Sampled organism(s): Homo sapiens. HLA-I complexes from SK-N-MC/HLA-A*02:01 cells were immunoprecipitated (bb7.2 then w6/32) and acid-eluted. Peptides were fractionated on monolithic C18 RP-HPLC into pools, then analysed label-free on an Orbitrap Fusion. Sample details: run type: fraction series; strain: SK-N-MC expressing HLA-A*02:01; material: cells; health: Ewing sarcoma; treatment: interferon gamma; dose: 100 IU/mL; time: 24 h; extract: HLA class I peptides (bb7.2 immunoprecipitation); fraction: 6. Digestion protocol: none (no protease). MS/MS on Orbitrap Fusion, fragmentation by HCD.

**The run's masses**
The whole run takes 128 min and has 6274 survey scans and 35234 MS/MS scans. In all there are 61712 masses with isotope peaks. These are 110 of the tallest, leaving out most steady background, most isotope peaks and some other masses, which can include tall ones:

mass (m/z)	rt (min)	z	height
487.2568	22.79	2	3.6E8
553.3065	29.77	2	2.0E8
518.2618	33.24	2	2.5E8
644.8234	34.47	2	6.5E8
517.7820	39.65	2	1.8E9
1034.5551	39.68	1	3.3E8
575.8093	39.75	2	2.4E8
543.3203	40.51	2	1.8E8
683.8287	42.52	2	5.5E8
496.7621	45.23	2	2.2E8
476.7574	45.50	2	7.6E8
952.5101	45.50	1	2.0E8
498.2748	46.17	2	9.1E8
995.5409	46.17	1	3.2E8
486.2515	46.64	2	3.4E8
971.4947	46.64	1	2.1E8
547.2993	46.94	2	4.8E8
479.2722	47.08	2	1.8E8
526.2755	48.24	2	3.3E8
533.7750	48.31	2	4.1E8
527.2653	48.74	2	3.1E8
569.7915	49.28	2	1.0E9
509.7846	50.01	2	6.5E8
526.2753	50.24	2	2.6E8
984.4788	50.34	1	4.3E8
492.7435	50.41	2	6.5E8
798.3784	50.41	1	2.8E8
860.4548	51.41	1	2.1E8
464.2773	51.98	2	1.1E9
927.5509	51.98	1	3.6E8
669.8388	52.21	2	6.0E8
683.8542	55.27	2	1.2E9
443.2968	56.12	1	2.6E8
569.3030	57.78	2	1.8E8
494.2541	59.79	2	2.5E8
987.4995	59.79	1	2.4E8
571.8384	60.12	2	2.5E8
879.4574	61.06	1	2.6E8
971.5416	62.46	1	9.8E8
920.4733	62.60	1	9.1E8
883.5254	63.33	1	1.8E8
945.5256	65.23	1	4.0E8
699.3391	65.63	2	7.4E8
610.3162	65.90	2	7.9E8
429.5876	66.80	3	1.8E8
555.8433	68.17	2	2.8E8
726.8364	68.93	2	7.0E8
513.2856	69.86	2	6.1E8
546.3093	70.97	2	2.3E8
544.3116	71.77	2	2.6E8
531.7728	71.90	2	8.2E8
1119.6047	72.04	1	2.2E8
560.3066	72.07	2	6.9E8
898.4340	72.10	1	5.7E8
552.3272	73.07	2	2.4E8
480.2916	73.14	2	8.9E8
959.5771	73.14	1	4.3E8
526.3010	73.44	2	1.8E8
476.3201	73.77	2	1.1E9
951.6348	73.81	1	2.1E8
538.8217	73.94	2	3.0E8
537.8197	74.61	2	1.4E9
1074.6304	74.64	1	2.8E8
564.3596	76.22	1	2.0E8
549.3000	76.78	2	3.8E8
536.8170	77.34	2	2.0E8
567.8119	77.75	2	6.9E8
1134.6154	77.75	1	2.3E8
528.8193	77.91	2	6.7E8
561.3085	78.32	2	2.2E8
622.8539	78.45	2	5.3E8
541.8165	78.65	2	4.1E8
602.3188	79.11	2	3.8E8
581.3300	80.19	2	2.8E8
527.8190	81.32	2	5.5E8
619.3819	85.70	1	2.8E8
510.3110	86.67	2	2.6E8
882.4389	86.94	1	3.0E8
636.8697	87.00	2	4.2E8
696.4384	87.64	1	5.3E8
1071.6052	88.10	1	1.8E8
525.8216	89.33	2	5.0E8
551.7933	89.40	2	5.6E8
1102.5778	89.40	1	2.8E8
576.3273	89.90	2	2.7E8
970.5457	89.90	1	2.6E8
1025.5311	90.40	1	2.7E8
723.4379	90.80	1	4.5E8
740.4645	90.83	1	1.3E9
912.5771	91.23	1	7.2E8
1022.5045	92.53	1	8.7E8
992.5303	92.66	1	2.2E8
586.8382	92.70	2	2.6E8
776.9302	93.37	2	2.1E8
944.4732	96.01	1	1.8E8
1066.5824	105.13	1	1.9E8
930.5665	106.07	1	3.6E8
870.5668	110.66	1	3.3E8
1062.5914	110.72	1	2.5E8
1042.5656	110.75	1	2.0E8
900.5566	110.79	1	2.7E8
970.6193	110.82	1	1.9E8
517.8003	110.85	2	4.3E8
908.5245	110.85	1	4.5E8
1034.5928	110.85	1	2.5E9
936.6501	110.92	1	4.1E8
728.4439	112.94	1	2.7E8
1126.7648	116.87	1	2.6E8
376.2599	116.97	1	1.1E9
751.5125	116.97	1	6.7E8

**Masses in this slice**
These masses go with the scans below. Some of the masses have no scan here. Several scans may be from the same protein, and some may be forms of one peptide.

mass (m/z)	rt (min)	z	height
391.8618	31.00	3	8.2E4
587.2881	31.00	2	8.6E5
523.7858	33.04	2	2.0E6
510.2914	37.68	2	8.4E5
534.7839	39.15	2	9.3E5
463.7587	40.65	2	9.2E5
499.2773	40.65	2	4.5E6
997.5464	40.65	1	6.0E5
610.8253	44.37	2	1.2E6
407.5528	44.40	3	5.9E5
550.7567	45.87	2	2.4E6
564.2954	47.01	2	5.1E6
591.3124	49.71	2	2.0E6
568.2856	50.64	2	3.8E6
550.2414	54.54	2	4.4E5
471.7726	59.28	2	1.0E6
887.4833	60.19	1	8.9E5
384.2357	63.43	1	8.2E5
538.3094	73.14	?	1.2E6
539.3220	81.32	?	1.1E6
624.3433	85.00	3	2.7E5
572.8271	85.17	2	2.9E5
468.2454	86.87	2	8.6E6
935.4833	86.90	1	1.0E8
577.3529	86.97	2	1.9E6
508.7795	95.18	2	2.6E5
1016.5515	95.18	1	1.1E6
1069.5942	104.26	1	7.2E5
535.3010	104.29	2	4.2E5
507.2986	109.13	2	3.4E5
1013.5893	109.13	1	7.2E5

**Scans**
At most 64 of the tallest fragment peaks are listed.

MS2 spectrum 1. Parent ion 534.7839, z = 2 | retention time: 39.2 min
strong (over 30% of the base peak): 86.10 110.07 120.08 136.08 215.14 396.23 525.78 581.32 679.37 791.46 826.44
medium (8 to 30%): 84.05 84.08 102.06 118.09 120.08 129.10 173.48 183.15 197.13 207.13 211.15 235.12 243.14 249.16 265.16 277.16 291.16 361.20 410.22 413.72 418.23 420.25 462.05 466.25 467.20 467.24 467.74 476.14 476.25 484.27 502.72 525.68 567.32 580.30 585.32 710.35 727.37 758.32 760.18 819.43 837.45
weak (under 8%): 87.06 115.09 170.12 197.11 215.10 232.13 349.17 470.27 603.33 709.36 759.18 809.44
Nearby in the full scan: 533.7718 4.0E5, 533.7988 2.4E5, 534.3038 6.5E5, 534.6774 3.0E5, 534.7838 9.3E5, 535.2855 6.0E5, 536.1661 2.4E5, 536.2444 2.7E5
Proposed sequence: ELFGRPHNV
Match confidence: high
Labelled peaks:
mz,ion
84.05,Imm-E-H2O
86.10,Imm-L/I
87.06,Imm-N
102.06,a1
110.07,Imm-H
118.09,y1
120.08,Imm-F
207.13,int. PH-CO
215.10,y2-NH3
215.14,a2
232.13,y2
235.12,int. PH
243.14,b2
349.17,int. PHN
361.20,int. FGR
410.22,b7-H2O²⁺
413.72,y7²⁺
466.25,y4
467.24,b8-H2O²⁺
467.74,b8-NH3²⁺
470.27,y8²⁺
476.25,b8²⁺
525.78,parent-H2O²⁺
585.32,b5-H2O
603.33,b5
679.37,y6
819.43,b7-H2O
826.44,y7
837.45,b7

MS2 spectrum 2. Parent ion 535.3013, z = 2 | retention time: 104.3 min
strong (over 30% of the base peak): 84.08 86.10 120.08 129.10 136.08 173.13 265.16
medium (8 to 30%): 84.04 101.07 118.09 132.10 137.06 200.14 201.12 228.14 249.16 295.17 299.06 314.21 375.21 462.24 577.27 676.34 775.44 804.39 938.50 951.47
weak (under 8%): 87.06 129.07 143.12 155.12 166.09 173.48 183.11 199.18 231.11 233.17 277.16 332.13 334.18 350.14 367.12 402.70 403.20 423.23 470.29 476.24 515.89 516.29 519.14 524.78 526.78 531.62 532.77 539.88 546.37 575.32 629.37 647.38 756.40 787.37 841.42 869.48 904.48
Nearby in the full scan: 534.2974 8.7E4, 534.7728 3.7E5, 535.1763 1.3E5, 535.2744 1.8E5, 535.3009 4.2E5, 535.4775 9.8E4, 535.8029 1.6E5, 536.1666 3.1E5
Proposed sequence: SIIYGLQYL
Match confidence: high
Labelled peaks:
mz,ion
84.04,Imm-Q-NH3
86.10,Imm-L/I
101.07,Imm-Q
132.10,y1
136.08,Imm-Y
173.13,a2
183.11,b2-H2O
201.12,b2
277.16,y2-H2O
295.17,y2
314.21,b3
334.18,int. IYG
423.23,y3
462.24,int. YGLQ
516.29,b5-H2O
629.37,b6-H2O
647.38,b6
756.40,y6
775.44,b7
869.48,y7
938.50,b8

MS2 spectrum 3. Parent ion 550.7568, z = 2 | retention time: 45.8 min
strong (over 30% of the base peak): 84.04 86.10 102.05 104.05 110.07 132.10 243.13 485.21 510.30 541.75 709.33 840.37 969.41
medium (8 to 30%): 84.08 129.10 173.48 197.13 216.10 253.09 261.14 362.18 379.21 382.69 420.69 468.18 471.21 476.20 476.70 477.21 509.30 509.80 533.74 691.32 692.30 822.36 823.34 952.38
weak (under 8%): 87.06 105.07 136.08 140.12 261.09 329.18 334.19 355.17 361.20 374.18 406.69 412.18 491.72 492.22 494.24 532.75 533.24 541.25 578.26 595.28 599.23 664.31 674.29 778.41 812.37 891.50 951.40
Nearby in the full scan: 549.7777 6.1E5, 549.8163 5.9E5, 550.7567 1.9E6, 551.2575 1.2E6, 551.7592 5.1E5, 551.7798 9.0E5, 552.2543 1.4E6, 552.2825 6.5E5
Proposed sequence: QLHDTNMEL
Match confidence: high
Labelled peaks:
mz,ion
84.04,Imm-E-H2O
86.10,Imm-L/I
87.06,Imm-N
102.05,Imm-E
104.05,Imm-M
110.07,Imm-H
132.10,y1
216.10,int. TN
243.13,y2-H2O
253.09,int. HD
261.09,int. ME
261.14,y2
355.17,b6²⁺
361.20,b3-H2O
362.18,b3-NH3
374.18,y3-H2O
379.21,b3
412.18,b7-NH3²⁺
420.69,b7²⁺
468.18,int. HDTN
476.20,b8-H2O²⁺
476.70,b8-NH3²⁺
477.21,b4-NH3
485.21,b8²⁺
494.24,b4
541.75,parent-H2O²⁺
578.26,b5-NH3
595.28,b5
691.32,b6-H2O
692.30,b6-NH3
709.33,b6
812.37,a7
822.36,b7-H2O
823.34,b7-NH3
840.37,b7
951.40,b8-H2O
952.38,b8-NH3
969.41,b8

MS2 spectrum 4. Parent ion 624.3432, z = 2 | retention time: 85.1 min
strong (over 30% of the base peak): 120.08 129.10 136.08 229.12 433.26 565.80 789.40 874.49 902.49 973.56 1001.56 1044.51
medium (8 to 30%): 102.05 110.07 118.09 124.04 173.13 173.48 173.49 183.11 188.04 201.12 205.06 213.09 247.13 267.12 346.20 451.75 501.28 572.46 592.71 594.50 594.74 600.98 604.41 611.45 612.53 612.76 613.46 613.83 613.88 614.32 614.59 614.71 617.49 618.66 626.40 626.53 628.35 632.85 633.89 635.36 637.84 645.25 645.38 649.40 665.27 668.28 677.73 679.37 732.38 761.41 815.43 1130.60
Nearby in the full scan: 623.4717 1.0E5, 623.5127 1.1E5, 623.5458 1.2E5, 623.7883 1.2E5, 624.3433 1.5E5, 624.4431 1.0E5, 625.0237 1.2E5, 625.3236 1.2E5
Proposed sequence: unidentified

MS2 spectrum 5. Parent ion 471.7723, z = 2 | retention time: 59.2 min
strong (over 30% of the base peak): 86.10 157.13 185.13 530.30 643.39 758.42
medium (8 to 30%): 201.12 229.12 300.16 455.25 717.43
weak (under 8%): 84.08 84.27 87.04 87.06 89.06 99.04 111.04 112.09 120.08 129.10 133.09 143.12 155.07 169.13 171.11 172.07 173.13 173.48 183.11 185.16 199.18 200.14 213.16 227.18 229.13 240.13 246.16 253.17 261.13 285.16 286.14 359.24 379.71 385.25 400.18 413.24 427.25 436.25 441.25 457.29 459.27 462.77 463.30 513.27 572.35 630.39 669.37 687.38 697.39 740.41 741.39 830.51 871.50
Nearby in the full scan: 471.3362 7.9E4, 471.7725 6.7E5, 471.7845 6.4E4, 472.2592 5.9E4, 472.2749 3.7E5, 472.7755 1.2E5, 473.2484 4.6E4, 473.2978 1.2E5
Proposed sequence: ALDLGNIRA
Match confidence: high
Labelled peaks:
mz,ion
86.10,Imm-L/I
87.06,Imm-N
112.09,Imm-R-NH3
143.12,int. LG-CO
157.13,a2
171.11,int. LG
172.07,int. GN
185.13,b2
201.12,int. LD-CO
229.12,int. LD
229.13,y2-NH3
246.16,y2
285.16,int. LGN
286.14,int. DLG
300.16,b3
359.24,y3
379.71,y7²⁺
385.25,a4
400.18,int. DLGN
413.24,b4
427.25,b8²⁺
436.25,y8²⁺
462.77,parent-H2O²⁺
513.27,y5-NH3
530.30,y5
643.39,y6
697.39,b7
740.41,y7-H2O
741.39,y7-NH3
758.42,y7
871.50,y8

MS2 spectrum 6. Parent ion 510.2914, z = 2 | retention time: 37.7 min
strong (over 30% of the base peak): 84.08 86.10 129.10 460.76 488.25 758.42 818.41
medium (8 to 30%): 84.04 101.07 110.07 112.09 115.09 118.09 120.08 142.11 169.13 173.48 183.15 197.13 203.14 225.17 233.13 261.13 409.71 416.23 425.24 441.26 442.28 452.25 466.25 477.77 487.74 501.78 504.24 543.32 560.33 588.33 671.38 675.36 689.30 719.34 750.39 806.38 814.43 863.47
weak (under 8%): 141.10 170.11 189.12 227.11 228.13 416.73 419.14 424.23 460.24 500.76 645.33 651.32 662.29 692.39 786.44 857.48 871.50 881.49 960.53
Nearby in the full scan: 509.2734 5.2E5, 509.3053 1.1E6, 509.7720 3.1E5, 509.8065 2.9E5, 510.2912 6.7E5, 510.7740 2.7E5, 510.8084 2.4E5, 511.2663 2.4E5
Proposed sequence: RLGNFSRAV
Match confidence: high
Labelled peaks:
mz,ion
86.10,Imm-L/I
112.09,Imm-R-NH3
118.09,y1
120.08,Imm-F
189.12,y2
416.23,b7²⁺
424.23,b4-NH3
441.26,b4
501.78,parent-NH3²⁺
560.33,a5
588.33,b5
675.36,b6
750.39,y7
814.43,b7-NH3
863.47,y8

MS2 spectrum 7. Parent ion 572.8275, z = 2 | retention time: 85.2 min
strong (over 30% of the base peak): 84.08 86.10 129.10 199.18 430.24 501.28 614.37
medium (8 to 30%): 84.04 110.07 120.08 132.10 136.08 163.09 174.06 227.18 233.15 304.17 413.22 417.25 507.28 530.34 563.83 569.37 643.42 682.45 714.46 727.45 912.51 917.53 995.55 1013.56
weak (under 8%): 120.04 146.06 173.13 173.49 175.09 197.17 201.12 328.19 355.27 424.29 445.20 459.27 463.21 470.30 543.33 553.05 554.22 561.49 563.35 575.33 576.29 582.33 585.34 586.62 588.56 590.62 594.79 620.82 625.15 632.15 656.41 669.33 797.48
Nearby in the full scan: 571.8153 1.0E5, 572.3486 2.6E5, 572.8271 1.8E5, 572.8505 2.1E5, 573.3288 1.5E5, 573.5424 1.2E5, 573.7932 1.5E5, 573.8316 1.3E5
Proposed sequence: KILDVIDDTI
Match confidence: high
Labelled peaks:
mz,ion
84.08,Imm-K-NH3
86.10,Imm-L/I
132.10,y1
233.15,y2
328.19,int. LDV
355.27,b3
445.20,y4-H2O
463.21,y4
470.30,b4
507.28,b9²⁺
563.83,parent-H2O²⁺
569.37,b5
576.29,y5
682.45,b6
797.48,b7
912.51,b8
995.55,b9-H2O
1013.56,b9

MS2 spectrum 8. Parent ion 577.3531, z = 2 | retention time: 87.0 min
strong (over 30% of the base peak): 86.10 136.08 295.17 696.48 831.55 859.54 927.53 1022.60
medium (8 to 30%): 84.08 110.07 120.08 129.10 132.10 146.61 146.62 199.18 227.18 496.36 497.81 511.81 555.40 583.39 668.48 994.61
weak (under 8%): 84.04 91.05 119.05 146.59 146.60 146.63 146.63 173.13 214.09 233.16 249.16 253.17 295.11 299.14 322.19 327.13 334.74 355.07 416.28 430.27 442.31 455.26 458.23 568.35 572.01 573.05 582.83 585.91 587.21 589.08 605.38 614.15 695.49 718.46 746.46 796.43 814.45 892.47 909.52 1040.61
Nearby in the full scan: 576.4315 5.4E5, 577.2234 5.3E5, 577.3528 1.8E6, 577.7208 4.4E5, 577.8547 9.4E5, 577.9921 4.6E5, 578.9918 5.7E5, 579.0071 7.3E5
Proposed sequence: LILRSIYYL
Match confidence: high
Labelled peaks:
mz,ion
86.10,Imm-L/I
132.10,y1
136.08,Imm-Y
199.18,a2
227.18,b2
295.17,y2
299.14,int. YY-CO
327.13,int. YY
430.27,b7²⁺
455.26,y7-H2O²⁺
458.23,y3
496.36,b4
511.81,b8²⁺
555.40,a5
568.35,parent-H2O²⁺
583.39,b5
668.48,a6
696.48,b6
796.43,y6-H2O
814.45,y6
831.55,a7
859.54,b7
909.52,y7-H2O
927.53,y7
994.61,a8
1022.60,b8
1040.61,y8

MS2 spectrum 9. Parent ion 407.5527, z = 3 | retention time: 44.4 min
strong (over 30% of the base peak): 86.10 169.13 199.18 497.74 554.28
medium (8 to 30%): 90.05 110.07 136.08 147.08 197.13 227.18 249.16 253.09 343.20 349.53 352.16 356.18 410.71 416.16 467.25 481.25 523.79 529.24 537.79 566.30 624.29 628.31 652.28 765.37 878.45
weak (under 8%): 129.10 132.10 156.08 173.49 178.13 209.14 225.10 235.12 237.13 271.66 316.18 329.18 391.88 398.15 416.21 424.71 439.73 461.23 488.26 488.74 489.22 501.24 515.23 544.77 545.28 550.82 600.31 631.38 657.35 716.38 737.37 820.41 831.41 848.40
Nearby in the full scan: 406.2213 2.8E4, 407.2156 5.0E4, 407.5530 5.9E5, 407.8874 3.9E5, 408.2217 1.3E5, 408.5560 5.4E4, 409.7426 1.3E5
Proposed sequence: ILYDHVHPVGA
Match confidence: high
Labelled peaks:
mz,ion
86.10,Imm-L/I
90.05,y1
110.07,Imm-H
136.08,Imm-Y
147.08,y2
169.13,int. PV-CO
197.13,int. PV
199.18,a2
209.14,int. HV-CO
225.10,int. DH-CO
227.18,b2
235.12,int. HP
237.13,int. HV
253.09,int. DH
343.20,y4
352.16,int. DHV
416.16,int. YDH
416.21,y8²⁺
439.73,b7²⁺
488.26,b8²⁺
488.74,y9-H2O²⁺
489.22,int. DHVH
497.74,y9²⁺
515.23,int. YDHV
529.24,int. LYDH
537.79,b9²⁺
545.28,y10-H2O²⁺
554.28,y10²⁺
566.30,b10²⁺
716.38,y7
831.41,y8
878.45,b7

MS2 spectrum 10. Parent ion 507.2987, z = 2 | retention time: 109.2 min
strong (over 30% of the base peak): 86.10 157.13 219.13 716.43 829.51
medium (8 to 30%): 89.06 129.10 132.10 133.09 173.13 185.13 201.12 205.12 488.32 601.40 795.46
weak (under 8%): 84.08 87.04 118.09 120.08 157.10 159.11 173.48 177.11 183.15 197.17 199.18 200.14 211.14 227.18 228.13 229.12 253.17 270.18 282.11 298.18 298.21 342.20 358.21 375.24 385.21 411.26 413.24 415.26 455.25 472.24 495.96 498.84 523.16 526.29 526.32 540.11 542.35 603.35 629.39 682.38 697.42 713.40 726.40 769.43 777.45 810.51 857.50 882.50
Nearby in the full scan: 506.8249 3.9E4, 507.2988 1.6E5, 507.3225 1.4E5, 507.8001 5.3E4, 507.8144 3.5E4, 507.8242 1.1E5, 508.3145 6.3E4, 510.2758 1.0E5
Proposed sequence: GVLDSPLISL
Match confidence: high
Labelled peaks:
mz,ion
86.10,Imm-L/I
129.10,a2
132.10,y1
157.10,b2
183.15,int. PL-CO
199.18,int. LI-CO
201.12,y2-H2O
211.14,int. PL
219.13,y2
227.18,int. LI
229.12,int. LD
270.18,b3
298.18,int. SPL
385.21,b4
411.26,int. SPLI
472.24,b5
542.35,y5
629.39,y6
682.38,b7
726.40,y7-H2O
777.45,b8-H2O
795.46,b8
857.50,y8
882.50,b9
Likely also present: ALLDIIRSL (2+), giving b2 185.13, b3 298.21, y3 375.24, b4 413.24, y4 488.32, b5 526.32, y5 601.40, y6 716.43, y7 829.51

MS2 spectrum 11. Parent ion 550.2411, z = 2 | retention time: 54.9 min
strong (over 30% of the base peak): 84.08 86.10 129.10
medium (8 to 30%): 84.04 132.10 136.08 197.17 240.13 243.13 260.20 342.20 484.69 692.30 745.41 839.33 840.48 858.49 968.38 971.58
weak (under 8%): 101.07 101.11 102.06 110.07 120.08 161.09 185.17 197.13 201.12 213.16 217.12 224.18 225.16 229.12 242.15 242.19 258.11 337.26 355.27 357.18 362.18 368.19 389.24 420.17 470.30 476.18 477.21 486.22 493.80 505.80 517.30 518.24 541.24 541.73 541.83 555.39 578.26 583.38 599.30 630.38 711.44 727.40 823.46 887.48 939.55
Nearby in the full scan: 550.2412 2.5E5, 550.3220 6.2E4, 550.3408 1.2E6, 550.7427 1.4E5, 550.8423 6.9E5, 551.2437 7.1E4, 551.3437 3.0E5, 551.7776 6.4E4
Relative to scan 3, the neutral mass is about 1.03 Da lighter. Recurring here: that scan's y1. Shifted by that mass, divided by the ion's charge: that scan's b7 to 839.33, b7²⁺ to 420.17, b8 to 968.38, b8²⁺ to 484.69.
Proposed sequence: [-17.0265]-QLHDTNM[+15.9949]EL
Match confidence: high
Labelled peaks:
mz,ion
84.04,a1
86.10,Imm-L/I
101.07,Imm-Q
102.06,Imm-E
110.07,Imm-H
132.10,y1
197.13,a2
243.13,y2-H2O
362.18,b3
420.17,b7²⁺
476.18,b8-NH3²⁺
477.21,b4
484.69,b8²⁺
518.24,parent-CH4SO²⁺
541.24,parent-H2O²⁺
541.73,parent-NH3²⁺
578.26,b5
692.30,b6
839.33,b7
968.38,b8
Likely also present: KLIDIQEKI (2+), giving b2 242.19, y2 260.20, b3 355.27, y3 389.24, b4 470.30, y4 517.30, b5 583.38, y5 630.38, b6 711.44, y6 745.41, b7 840.48, y7 858.49, y8 971.58

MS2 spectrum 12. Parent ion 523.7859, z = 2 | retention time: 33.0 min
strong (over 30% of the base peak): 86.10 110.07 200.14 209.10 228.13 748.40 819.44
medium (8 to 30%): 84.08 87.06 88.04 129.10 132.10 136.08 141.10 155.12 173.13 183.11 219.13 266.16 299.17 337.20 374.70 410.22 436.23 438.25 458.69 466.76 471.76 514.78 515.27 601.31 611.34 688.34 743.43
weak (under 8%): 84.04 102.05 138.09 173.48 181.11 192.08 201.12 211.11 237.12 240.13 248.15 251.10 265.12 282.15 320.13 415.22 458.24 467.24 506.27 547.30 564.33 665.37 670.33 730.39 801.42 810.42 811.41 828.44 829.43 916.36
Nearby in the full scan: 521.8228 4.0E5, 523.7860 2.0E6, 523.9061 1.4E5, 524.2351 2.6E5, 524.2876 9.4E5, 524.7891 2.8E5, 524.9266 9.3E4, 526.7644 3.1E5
Proposed sequence: NLAHKTYSL
Match confidence: high
Labelled peaks:
mz,ion
84.08,Imm-K-NH3
86.10,Imm-L/I
87.06,a1
110.07,Imm-H
132.10,y1
136.08,Imm-Y
181.11,int. AH-CO
200.14,a2
201.12,y2-H2O
209.10,int. AH
211.11,b2-NH3
219.13,y2
228.13,b2
237.12,int. TY-CO
251.10,int. YS
265.12,int. TY
266.16,int. HK
282.15,b3-NH3
299.17,b3
337.20,int. AHK
374.70,y6²⁺
410.22,y7²⁺
436.23,b4
438.25,int. AHKT
458.24,b8²⁺
466.76,y8²⁺
514.78,parent-H2O²⁺
515.27,parent-NH3²⁺
547.30,b5-NH3
564.33,b5
611.34,y5
665.37,b6
730.39,y6-H2O
748.40,y6
801.42,y7-H2O
810.42,b7-H2O
811.41,b7-NH3
819.44,y7
828.44,b7

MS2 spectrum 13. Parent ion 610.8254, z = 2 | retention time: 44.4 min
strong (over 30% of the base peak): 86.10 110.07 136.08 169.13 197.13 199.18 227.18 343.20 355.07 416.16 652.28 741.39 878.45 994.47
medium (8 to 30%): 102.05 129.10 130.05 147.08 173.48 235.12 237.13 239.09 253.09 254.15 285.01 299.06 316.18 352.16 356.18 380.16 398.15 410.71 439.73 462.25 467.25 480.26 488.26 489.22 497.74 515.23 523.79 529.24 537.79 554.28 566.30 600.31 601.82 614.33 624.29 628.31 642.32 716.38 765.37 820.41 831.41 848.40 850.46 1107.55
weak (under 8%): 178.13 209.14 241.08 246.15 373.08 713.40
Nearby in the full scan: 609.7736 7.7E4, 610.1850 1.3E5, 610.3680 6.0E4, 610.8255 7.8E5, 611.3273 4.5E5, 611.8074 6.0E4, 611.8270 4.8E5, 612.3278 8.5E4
The same neutral mass as scan 9, in a different charge state and at about the same time. Recurring here: that scan's b9²⁺, b10²⁺, y2, y4, y7, y8, y9²⁺ and y10²⁺.
Proposed sequence: ILYDHVHPVGA
Match confidence: high
Labelled peaks:
mz,ion
86.10,Imm-L/I
110.07,Imm-H
136.08,Imm-Y
147.08,y2
169.13,int. PV-CO
197.13,int. PV
199.18,a2
209.14,int. HV-CO
227.18,b2
235.12,int. HP
237.13,int. HV
246.15,y3
253.09,int. DH
254.15,int. PVG
343.20,y4
352.16,int. DHV
416.16,int. YDH
439.73,b7²⁺
480.26,y5
488.26,b8²⁺
489.22,int. DHVH
497.74,y9²⁺
515.23,int. YDHV
529.24,int. LYDH
537.79,b9²⁺
554.28,y10²⁺
566.30,b10²⁺
601.82,parent-H2O²⁺
614.33,a5
642.32,b5
713.40,a6
716.38,y7
741.39,b6
831.41,y8
850.46,a7
878.45,b7
994.47,y9
1107.55,y10

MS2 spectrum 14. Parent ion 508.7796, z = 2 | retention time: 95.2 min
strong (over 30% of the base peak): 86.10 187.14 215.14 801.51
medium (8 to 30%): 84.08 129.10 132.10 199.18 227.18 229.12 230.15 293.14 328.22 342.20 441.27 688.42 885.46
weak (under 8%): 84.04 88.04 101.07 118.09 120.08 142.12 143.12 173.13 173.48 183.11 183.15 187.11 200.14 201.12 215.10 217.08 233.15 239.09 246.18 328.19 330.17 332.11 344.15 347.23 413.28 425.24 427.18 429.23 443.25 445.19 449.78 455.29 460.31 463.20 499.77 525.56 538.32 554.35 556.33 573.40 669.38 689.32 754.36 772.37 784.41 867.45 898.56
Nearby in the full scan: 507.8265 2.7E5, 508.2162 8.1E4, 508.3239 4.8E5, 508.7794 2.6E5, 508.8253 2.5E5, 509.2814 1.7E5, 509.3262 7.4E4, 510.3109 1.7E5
Against scan 7, this peptide measures about 128.10 Da lighter. Shared peaks include that scan's y1, y2 and y4. Shifted by that mass: scan 7's b3 to 227.18 (b2 here), b4 to 342.20 (b3 here), b5 to 441.27 (b4 here), b6 to 554.35 (b5 here), b7 to 669.38 (b6 here).
Proposed sequence: ILDVIDDTI
Match confidence: high
Labelled peaks:
mz,ion
86.10,Imm-L/I
88.04,Imm-D
132.10,y1
187.11,int. DV-CO
199.18,a2
201.12,int. LD-CO
215.10,int. DV
215.14,y2-H2O
217.08,int. DT
227.18,b2
229.12,int. LD
233.15,y2
328.19,int. LDV
330.17,y3-H2O
332.11,int. DDT
342.20,b3
344.15,int. IDD
413.28,a4
441.27,b4
445.19,y4-H2O
463.20,y4
499.77,parent-H2O²⁺
554.35,b5
669.38,b6
772.37,y7-H2O
784.41,b7
867.45,b8-H2O
885.46,b8

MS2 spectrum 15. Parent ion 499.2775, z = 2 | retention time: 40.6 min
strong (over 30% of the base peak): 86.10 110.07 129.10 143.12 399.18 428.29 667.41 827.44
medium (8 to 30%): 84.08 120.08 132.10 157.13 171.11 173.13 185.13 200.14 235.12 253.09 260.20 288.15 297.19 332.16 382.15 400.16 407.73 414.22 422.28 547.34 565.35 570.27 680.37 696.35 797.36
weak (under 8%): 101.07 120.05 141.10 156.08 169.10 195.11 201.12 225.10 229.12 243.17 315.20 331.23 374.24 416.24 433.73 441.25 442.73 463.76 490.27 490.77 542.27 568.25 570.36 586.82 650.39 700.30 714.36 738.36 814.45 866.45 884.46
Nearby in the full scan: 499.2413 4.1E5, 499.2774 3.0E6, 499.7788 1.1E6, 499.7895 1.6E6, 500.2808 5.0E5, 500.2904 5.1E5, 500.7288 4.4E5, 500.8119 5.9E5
Proposed sequence: AVFDHPAKI
Match confidence: high
Labelled peaks:
mz,ion
84.08,Imm-K-NH3
86.10,Imm-L/I
110.07,Imm-H
120.08,Imm-F
132.10,y1
141.10,int. PA-CO
143.12,a2
169.10,int. PA
171.11,b2
200.14,int. AK
225.10,int. DH-CO
235.12,int. HP
243.17,y2-NH3
253.09,int. DH
260.20,y2
297.19,int. PAK
331.23,y3
400.16,int. FDH
414.22,y7²⁺
428.29,y4
433.73,b8²⁺
463.76,y8²⁺
490.27,parent-H2O²⁺
542.27,a5
565.35,y5
570.27,b5
680.37,y6
738.36,b7
827.44,y7
866.45,b8
Likely also present: ALM[+15.9949]PPVKQV (2+), giving b2 185.13, b3 332.16, y3 374.24, y5 570.36, y6 667.41, y7 814.45

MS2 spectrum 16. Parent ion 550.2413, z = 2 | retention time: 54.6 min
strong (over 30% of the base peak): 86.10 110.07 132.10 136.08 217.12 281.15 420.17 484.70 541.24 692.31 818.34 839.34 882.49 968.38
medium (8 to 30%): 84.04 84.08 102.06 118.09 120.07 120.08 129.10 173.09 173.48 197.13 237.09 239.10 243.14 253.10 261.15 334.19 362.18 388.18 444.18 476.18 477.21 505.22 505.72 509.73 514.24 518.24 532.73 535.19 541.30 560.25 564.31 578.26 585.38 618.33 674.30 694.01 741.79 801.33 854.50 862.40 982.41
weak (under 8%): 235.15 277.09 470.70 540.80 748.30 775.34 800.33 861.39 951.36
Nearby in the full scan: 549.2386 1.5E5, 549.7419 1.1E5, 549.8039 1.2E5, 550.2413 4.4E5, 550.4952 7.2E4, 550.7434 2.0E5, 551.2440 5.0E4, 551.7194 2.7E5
The same precursor as scan 11 and at about the same time. The peaks in common include that scan's b4, b5, b6, b7, b7²⁺, b8, b8²⁺ and y1.
Proposed sequence: [-17.0265]-QLHDTNM[+15.9949]EL
Match confidence: high
Labelled peaks:
mz,ion
84.04,a1
86.10,Imm-L/I
102.06,Imm-E
110.07,Imm-H
132.10,y1
197.13,a2
243.14,y2-H2O
253.10,int. HD
261.15,y2
277.09,int. M[+15.9949]E
334.19,a3
362.18,b3
420.17,b7²⁺
476.18,b8-NH3²⁺
477.21,b4
484.70,b8²⁺
518.24,parent-CH4SO²⁺
541.24,parent-H2O²⁺
560.25,b5-H2O
578.26,b5
674.30,b6-H2O
692.31,b6
775.34,b7-CH4SO
839.34,b7
951.36,b8-NH3
968.38,b8

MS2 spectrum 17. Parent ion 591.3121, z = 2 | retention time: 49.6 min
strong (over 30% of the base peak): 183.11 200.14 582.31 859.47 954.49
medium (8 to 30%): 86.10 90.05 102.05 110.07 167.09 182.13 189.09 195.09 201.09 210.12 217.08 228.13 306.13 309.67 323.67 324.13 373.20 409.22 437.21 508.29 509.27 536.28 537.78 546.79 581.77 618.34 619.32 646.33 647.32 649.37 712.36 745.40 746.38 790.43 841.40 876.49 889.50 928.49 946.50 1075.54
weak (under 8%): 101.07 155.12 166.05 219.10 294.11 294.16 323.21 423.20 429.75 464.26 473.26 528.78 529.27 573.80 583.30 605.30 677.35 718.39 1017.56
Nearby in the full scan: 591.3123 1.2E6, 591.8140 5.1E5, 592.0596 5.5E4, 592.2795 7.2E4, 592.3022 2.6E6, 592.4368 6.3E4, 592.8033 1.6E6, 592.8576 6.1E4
Proposed sequence: QVLEGHVLSEA
Match confidence: high
Labelled peaks:
mz,ion
86.10,Imm-L/I
90.05,y1
101.07,a1
102.05,Imm-E
110.07,Imm-H
167.09,int. GH-CO
189.09,int. SE-CO
195.09,int. GH
200.14,a2
201.09,y2-H2O
210.12,b2-H2O
217.08,int. SE
219.10,y2
228.13,b2
294.16,int. GHV
306.13,y3
323.21,b3-H2O
323.67,b6-H2O²⁺
324.13,int. EGH
373.20,b7-H2O²⁺
423.20,int. EGHV
429.75,b8-H2O²⁺
437.21,int. LEGH
473.26,b9-H2O²⁺
509.27,b5-H2O
537.78,b10-H2O²⁺
546.79,b10²⁺
582.31,parent-H2O²⁺
646.33,b6-H2O
647.32,b6-NH3
712.36,y7
745.40,b7-H2O
746.38,b7-NH3
841.40,y8
859.47,b8-NH3
876.49,b8
946.50,b9-NH3
954.49,y9
1075.54,b10-NH3

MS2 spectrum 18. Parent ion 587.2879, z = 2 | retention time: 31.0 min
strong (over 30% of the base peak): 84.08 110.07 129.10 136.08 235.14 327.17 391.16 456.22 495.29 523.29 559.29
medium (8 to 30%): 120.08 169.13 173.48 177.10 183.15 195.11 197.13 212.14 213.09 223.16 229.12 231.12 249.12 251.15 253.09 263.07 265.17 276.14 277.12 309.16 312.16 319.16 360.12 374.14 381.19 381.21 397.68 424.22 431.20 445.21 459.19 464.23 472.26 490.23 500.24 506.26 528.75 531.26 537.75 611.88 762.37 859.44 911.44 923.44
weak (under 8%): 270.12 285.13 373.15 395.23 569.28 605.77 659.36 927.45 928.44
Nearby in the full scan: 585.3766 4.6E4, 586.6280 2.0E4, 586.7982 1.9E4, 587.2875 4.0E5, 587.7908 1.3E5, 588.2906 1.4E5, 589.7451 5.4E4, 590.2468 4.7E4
Proposed sequence: YVHDKHFEV
Match confidence: fairly high
Labelled peaks:
mz,ion
84.08,Imm-K-NH3
110.07,Imm-H
120.08,Imm-F
136.08,Imm-Y
229.12,y2-H2O
235.14,a2
381.19,int. HDK
456.22,y7²⁺
464.23,b7²⁺
528.75,b8²⁺
531.26,y4
659.36,y5
762.37,b6-H2O
911.44,y7
927.45,b7

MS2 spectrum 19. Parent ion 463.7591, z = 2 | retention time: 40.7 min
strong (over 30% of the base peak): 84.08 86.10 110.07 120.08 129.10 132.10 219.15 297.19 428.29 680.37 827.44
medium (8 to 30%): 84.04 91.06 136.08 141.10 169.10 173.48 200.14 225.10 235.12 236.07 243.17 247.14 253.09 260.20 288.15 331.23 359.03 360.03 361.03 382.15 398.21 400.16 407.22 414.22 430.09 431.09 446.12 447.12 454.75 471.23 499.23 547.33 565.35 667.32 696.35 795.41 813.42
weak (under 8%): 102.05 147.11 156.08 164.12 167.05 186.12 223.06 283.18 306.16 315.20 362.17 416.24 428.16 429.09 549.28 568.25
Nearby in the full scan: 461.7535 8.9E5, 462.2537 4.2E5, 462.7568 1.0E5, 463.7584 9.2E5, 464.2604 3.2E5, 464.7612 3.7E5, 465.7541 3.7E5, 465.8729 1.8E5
Relative to scan 15, this peptide measures about 71.04 Da lighter. Recurring here: that scan's y1, y2, y3, y4, y5, y6, y7 and y7²⁺. Shifted by that mass, divided by the ion's charge: that scan's b5 to 499.23 (b4 here), b7 to 667.32 (b6 here), b8 to 795.41 (b7 here), b8²⁺ to 398.21 (b7²⁺ here).
Proposed sequence: VFDHPAKI
Match confidence: high
Labelled peaks:
mz,ion
84.08,Imm-K-NH3
86.10,Imm-L/I
110.07,Imm-H
120.08,Imm-F
132.10,y1
141.10,int. PA-CO
169.10,int. PA
200.14,int. AK
219.15,a2
225.10,int. DH-CO
235.12,int. HP
243.17,y2-NH3
247.14,b2
253.09,int. DH
260.20,y2
283.18,y5²⁺
297.19,int. PAK
306.16,int. HPA
331.23,y3
362.17,b3
398.21,b7²⁺
400.16,int. FDH
414.22,y7²⁺
428.29,y4
454.75,parent-H2O²⁺
471.23,a4
499.23,b4
565.35,y5
667.32,b6
680.37,y6
795.41,b7
827.44,y7

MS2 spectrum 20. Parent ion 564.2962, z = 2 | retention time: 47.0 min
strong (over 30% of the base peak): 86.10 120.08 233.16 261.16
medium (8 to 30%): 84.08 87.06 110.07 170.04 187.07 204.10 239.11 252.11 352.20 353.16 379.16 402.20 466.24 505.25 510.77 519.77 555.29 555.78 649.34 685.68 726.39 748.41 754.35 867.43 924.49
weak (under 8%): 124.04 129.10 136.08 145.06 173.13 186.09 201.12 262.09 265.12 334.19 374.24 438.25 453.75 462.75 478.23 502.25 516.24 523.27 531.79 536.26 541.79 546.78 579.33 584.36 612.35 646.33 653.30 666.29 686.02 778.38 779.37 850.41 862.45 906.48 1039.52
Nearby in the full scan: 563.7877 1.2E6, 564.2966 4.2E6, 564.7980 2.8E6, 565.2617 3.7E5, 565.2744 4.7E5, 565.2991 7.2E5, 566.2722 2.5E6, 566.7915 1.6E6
Proposed sequence: FLITHNPTNA
Match confidence: high
Labelled peaks:
mz,ion
86.10,Imm-L/I
87.06,Imm-N
110.07,Imm-H
120.08,Imm-F
186.09,y2-H2O
187.07,y2-NH3
204.10,y2
233.16,a2
239.11,int. TH
252.11,int. HN
261.16,b2
334.19,int. ITH-H2O
352.20,int. ITH
353.16,int. THN
374.24,b3
402.20,y4
453.75,b8-H2O²⁺
462.75,b8²⁺
466.24,int. ITHN
510.77,b9-H2O²⁺
516.24,y5
519.77,b9²⁺
555.29,parent-H2O²⁺
555.78,parent-NH3²⁺
584.36,a5
612.35,b5
653.30,y6
726.39,b6
754.35,y7
850.41,y8-NH3
867.43,y8
906.48,b8-H2O
924.49,b8

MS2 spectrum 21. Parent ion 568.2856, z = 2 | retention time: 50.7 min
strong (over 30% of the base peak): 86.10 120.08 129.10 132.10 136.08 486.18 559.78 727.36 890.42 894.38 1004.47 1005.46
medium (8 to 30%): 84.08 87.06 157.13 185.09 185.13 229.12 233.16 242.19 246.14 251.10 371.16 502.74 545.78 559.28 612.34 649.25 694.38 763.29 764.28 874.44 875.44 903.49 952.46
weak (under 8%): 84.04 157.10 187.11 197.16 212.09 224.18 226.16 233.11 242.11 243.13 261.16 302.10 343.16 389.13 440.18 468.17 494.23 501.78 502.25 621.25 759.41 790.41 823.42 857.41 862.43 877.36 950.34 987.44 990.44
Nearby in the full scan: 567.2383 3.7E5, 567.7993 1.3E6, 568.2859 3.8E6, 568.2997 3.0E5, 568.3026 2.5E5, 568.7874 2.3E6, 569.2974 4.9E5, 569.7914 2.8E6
Proposed sequence: KLPSGEDYNL
Match confidence: high
Labelled peaks:
mz,ion
84.04,Imm-E-H2O
84.08,Imm-K-NH3
86.10,Imm-L/I
87.06,Imm-N
132.10,y1
136.08,Imm-Y
157.10,int. PS-CO
185.09,int. PS
224.18,b2-H2O
229.12,y2-NH3
242.11,int. PSG
242.19,b2
246.14,y2
302.10,int. GED
371.16,int. PSGE
389.13,int. SGED
486.18,int. PSGED
494.23,b9-NH3²⁺
502.74,b9²⁺
559.28,parent-H2O²⁺
559.78,parent-NH3²⁺
612.34,b6
649.25,int. PSGEDY
727.36,b7
862.43,a8
877.36,y8-NH3
890.42,b8
894.38,y8
987.44,b9-NH3
990.44,y9-NH3
1004.47,b9

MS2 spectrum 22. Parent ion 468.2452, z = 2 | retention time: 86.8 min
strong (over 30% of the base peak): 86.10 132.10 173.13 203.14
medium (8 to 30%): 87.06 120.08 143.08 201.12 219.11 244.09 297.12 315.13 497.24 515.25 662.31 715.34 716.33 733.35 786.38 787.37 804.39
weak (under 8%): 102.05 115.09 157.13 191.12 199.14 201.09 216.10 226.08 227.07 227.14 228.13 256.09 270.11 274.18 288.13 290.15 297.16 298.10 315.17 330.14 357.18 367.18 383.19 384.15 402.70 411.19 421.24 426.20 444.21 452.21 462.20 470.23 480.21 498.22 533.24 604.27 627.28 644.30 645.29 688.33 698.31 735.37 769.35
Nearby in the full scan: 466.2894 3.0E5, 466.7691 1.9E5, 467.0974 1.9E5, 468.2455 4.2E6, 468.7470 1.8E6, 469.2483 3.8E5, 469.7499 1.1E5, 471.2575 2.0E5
Proposed sequence: SLNEAFAAL
Match confidence: high
Labelled peaks:
mz,ion
86.10,Imm-L/I
87.06,Imm-N
102.05,Imm-E
115.09,int. AA-CO
120.08,Imm-F
132.10,y1
143.08,int. AA
173.13,a2
191.12,int. AF-CO
201.09,int. EA
201.12,b2
203.14,y2
216.10,int. NE-CO
219.11,int. AF
226.08,int. NE-H2O
228.13,int. LN
244.09,int. NE
274.18,y3
290.15,int. AFA
297.12,int. NEA-H2O
297.16,b3-H2O
315.13,int. NEA
315.17,b3
357.18,int. LNE
421.24,y4
426.20,b4-H2O
444.21,b4
462.20,int. NEAF
497.24,b5-H2O
498.22,b5-NH3
515.25,b5
644.30,b6-H2O
645.29,b6-NH3
662.31,b6
715.34,b7-H2O
716.33,b7-NH3
733.35,b7
735.37,y7
786.38,b8-H2O
787.37,b8-NH3
804.39,b8

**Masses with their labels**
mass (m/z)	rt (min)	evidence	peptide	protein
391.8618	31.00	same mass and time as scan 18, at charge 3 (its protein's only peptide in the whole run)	YVHDKHFEV	CCNE2 (rests on one peptide)
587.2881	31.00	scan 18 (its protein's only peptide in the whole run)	YVHDKHFEV	CCNE2 (rests on one peptide)
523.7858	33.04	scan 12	NLAHKTYSL	CCNT1
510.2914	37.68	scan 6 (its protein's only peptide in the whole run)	RLGNFSRAV	TMEM17 (rests on one peptide)
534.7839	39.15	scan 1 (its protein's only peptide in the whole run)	ELFGRPHNV	METTL3 (rests on one peptide)
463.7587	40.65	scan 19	VFDHPAKI	CCNT1
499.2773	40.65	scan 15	AVFDHPAKI	CCNT1
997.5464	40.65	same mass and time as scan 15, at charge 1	AVFDHPAKI	CCNT1
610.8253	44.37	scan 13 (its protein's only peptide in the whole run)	ILYDHVHPVGA	CYRIA (or a close relative) (rests on one peptide)
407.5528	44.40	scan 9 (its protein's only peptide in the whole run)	ILYDHVHPVGA	CYRIA (or a close relative) (rests on one peptide)
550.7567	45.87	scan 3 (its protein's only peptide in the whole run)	QLHDTNMEL	PPP1R12A (rests on one peptide)
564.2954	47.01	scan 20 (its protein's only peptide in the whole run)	FLITHNPTNA	PTP4A1 (or a close relative) (rests on one peptide)
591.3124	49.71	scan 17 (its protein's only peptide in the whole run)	QVLEGHVLSEA	CYP1B1 (rests on one peptide)
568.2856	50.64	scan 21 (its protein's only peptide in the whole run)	KLPSGEDYNL	SUGT1 (rests on one peptide)
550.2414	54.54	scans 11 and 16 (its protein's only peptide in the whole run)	[-17.0265]-QLHDTNM[+15.9949]EL	PPP1R12A (rests on one peptide)
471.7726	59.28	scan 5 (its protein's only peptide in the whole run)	ALDLGNIRA	LSM8 (rests on one peptide)
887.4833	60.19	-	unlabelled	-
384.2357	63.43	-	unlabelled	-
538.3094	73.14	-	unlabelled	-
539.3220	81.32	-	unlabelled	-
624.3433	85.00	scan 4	unlabelled	-
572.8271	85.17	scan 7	KILDVIDDTI	BDP1
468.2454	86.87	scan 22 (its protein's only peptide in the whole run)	SLNEAFAAL	TWIST1 (or a close relative) (rests on one peptide)
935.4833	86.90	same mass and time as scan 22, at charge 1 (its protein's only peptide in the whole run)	SLNEAFAAL	TWIST1 (or a close relative) (rests on one peptide)
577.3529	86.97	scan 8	LILRSIYYL	ITPR3
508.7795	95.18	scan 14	ILDVIDDTI	BDP1
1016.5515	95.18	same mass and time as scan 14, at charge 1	ILDVIDDTI	BDP1
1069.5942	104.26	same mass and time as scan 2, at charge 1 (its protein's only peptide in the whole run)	SIIYGLQYL	UBE2M (rests on one peptide)
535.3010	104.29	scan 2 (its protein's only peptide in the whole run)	SIIYGLQYL	UBE2M (rests on one peptide)
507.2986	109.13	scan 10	GVLDSPLISL	ITPR3
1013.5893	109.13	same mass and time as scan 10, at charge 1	GVLDSPLISL	ITPR3

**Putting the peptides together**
- Scans 7 and 14: 2 peptides of Transcription factor TFIIIB component B'' homolog (BDP1, A6H8Y1). These scans cover residues 887-896 of its 2624 residues.
- Scans 8 and 10: 2 peptides of Inositol 1,4,5-trisphosphate-gated calcium channel ITPR3 (ITPR3, Q14573). These scans cover residues 2232-2241 and 2268-2276 of its 2671 residues.
- Scans 12, 15 and 19: 3 peptides of Cyclin-T1 (CCNT1, O60563). These scans cover residues 553-561 and 583-591 of its 726 residues.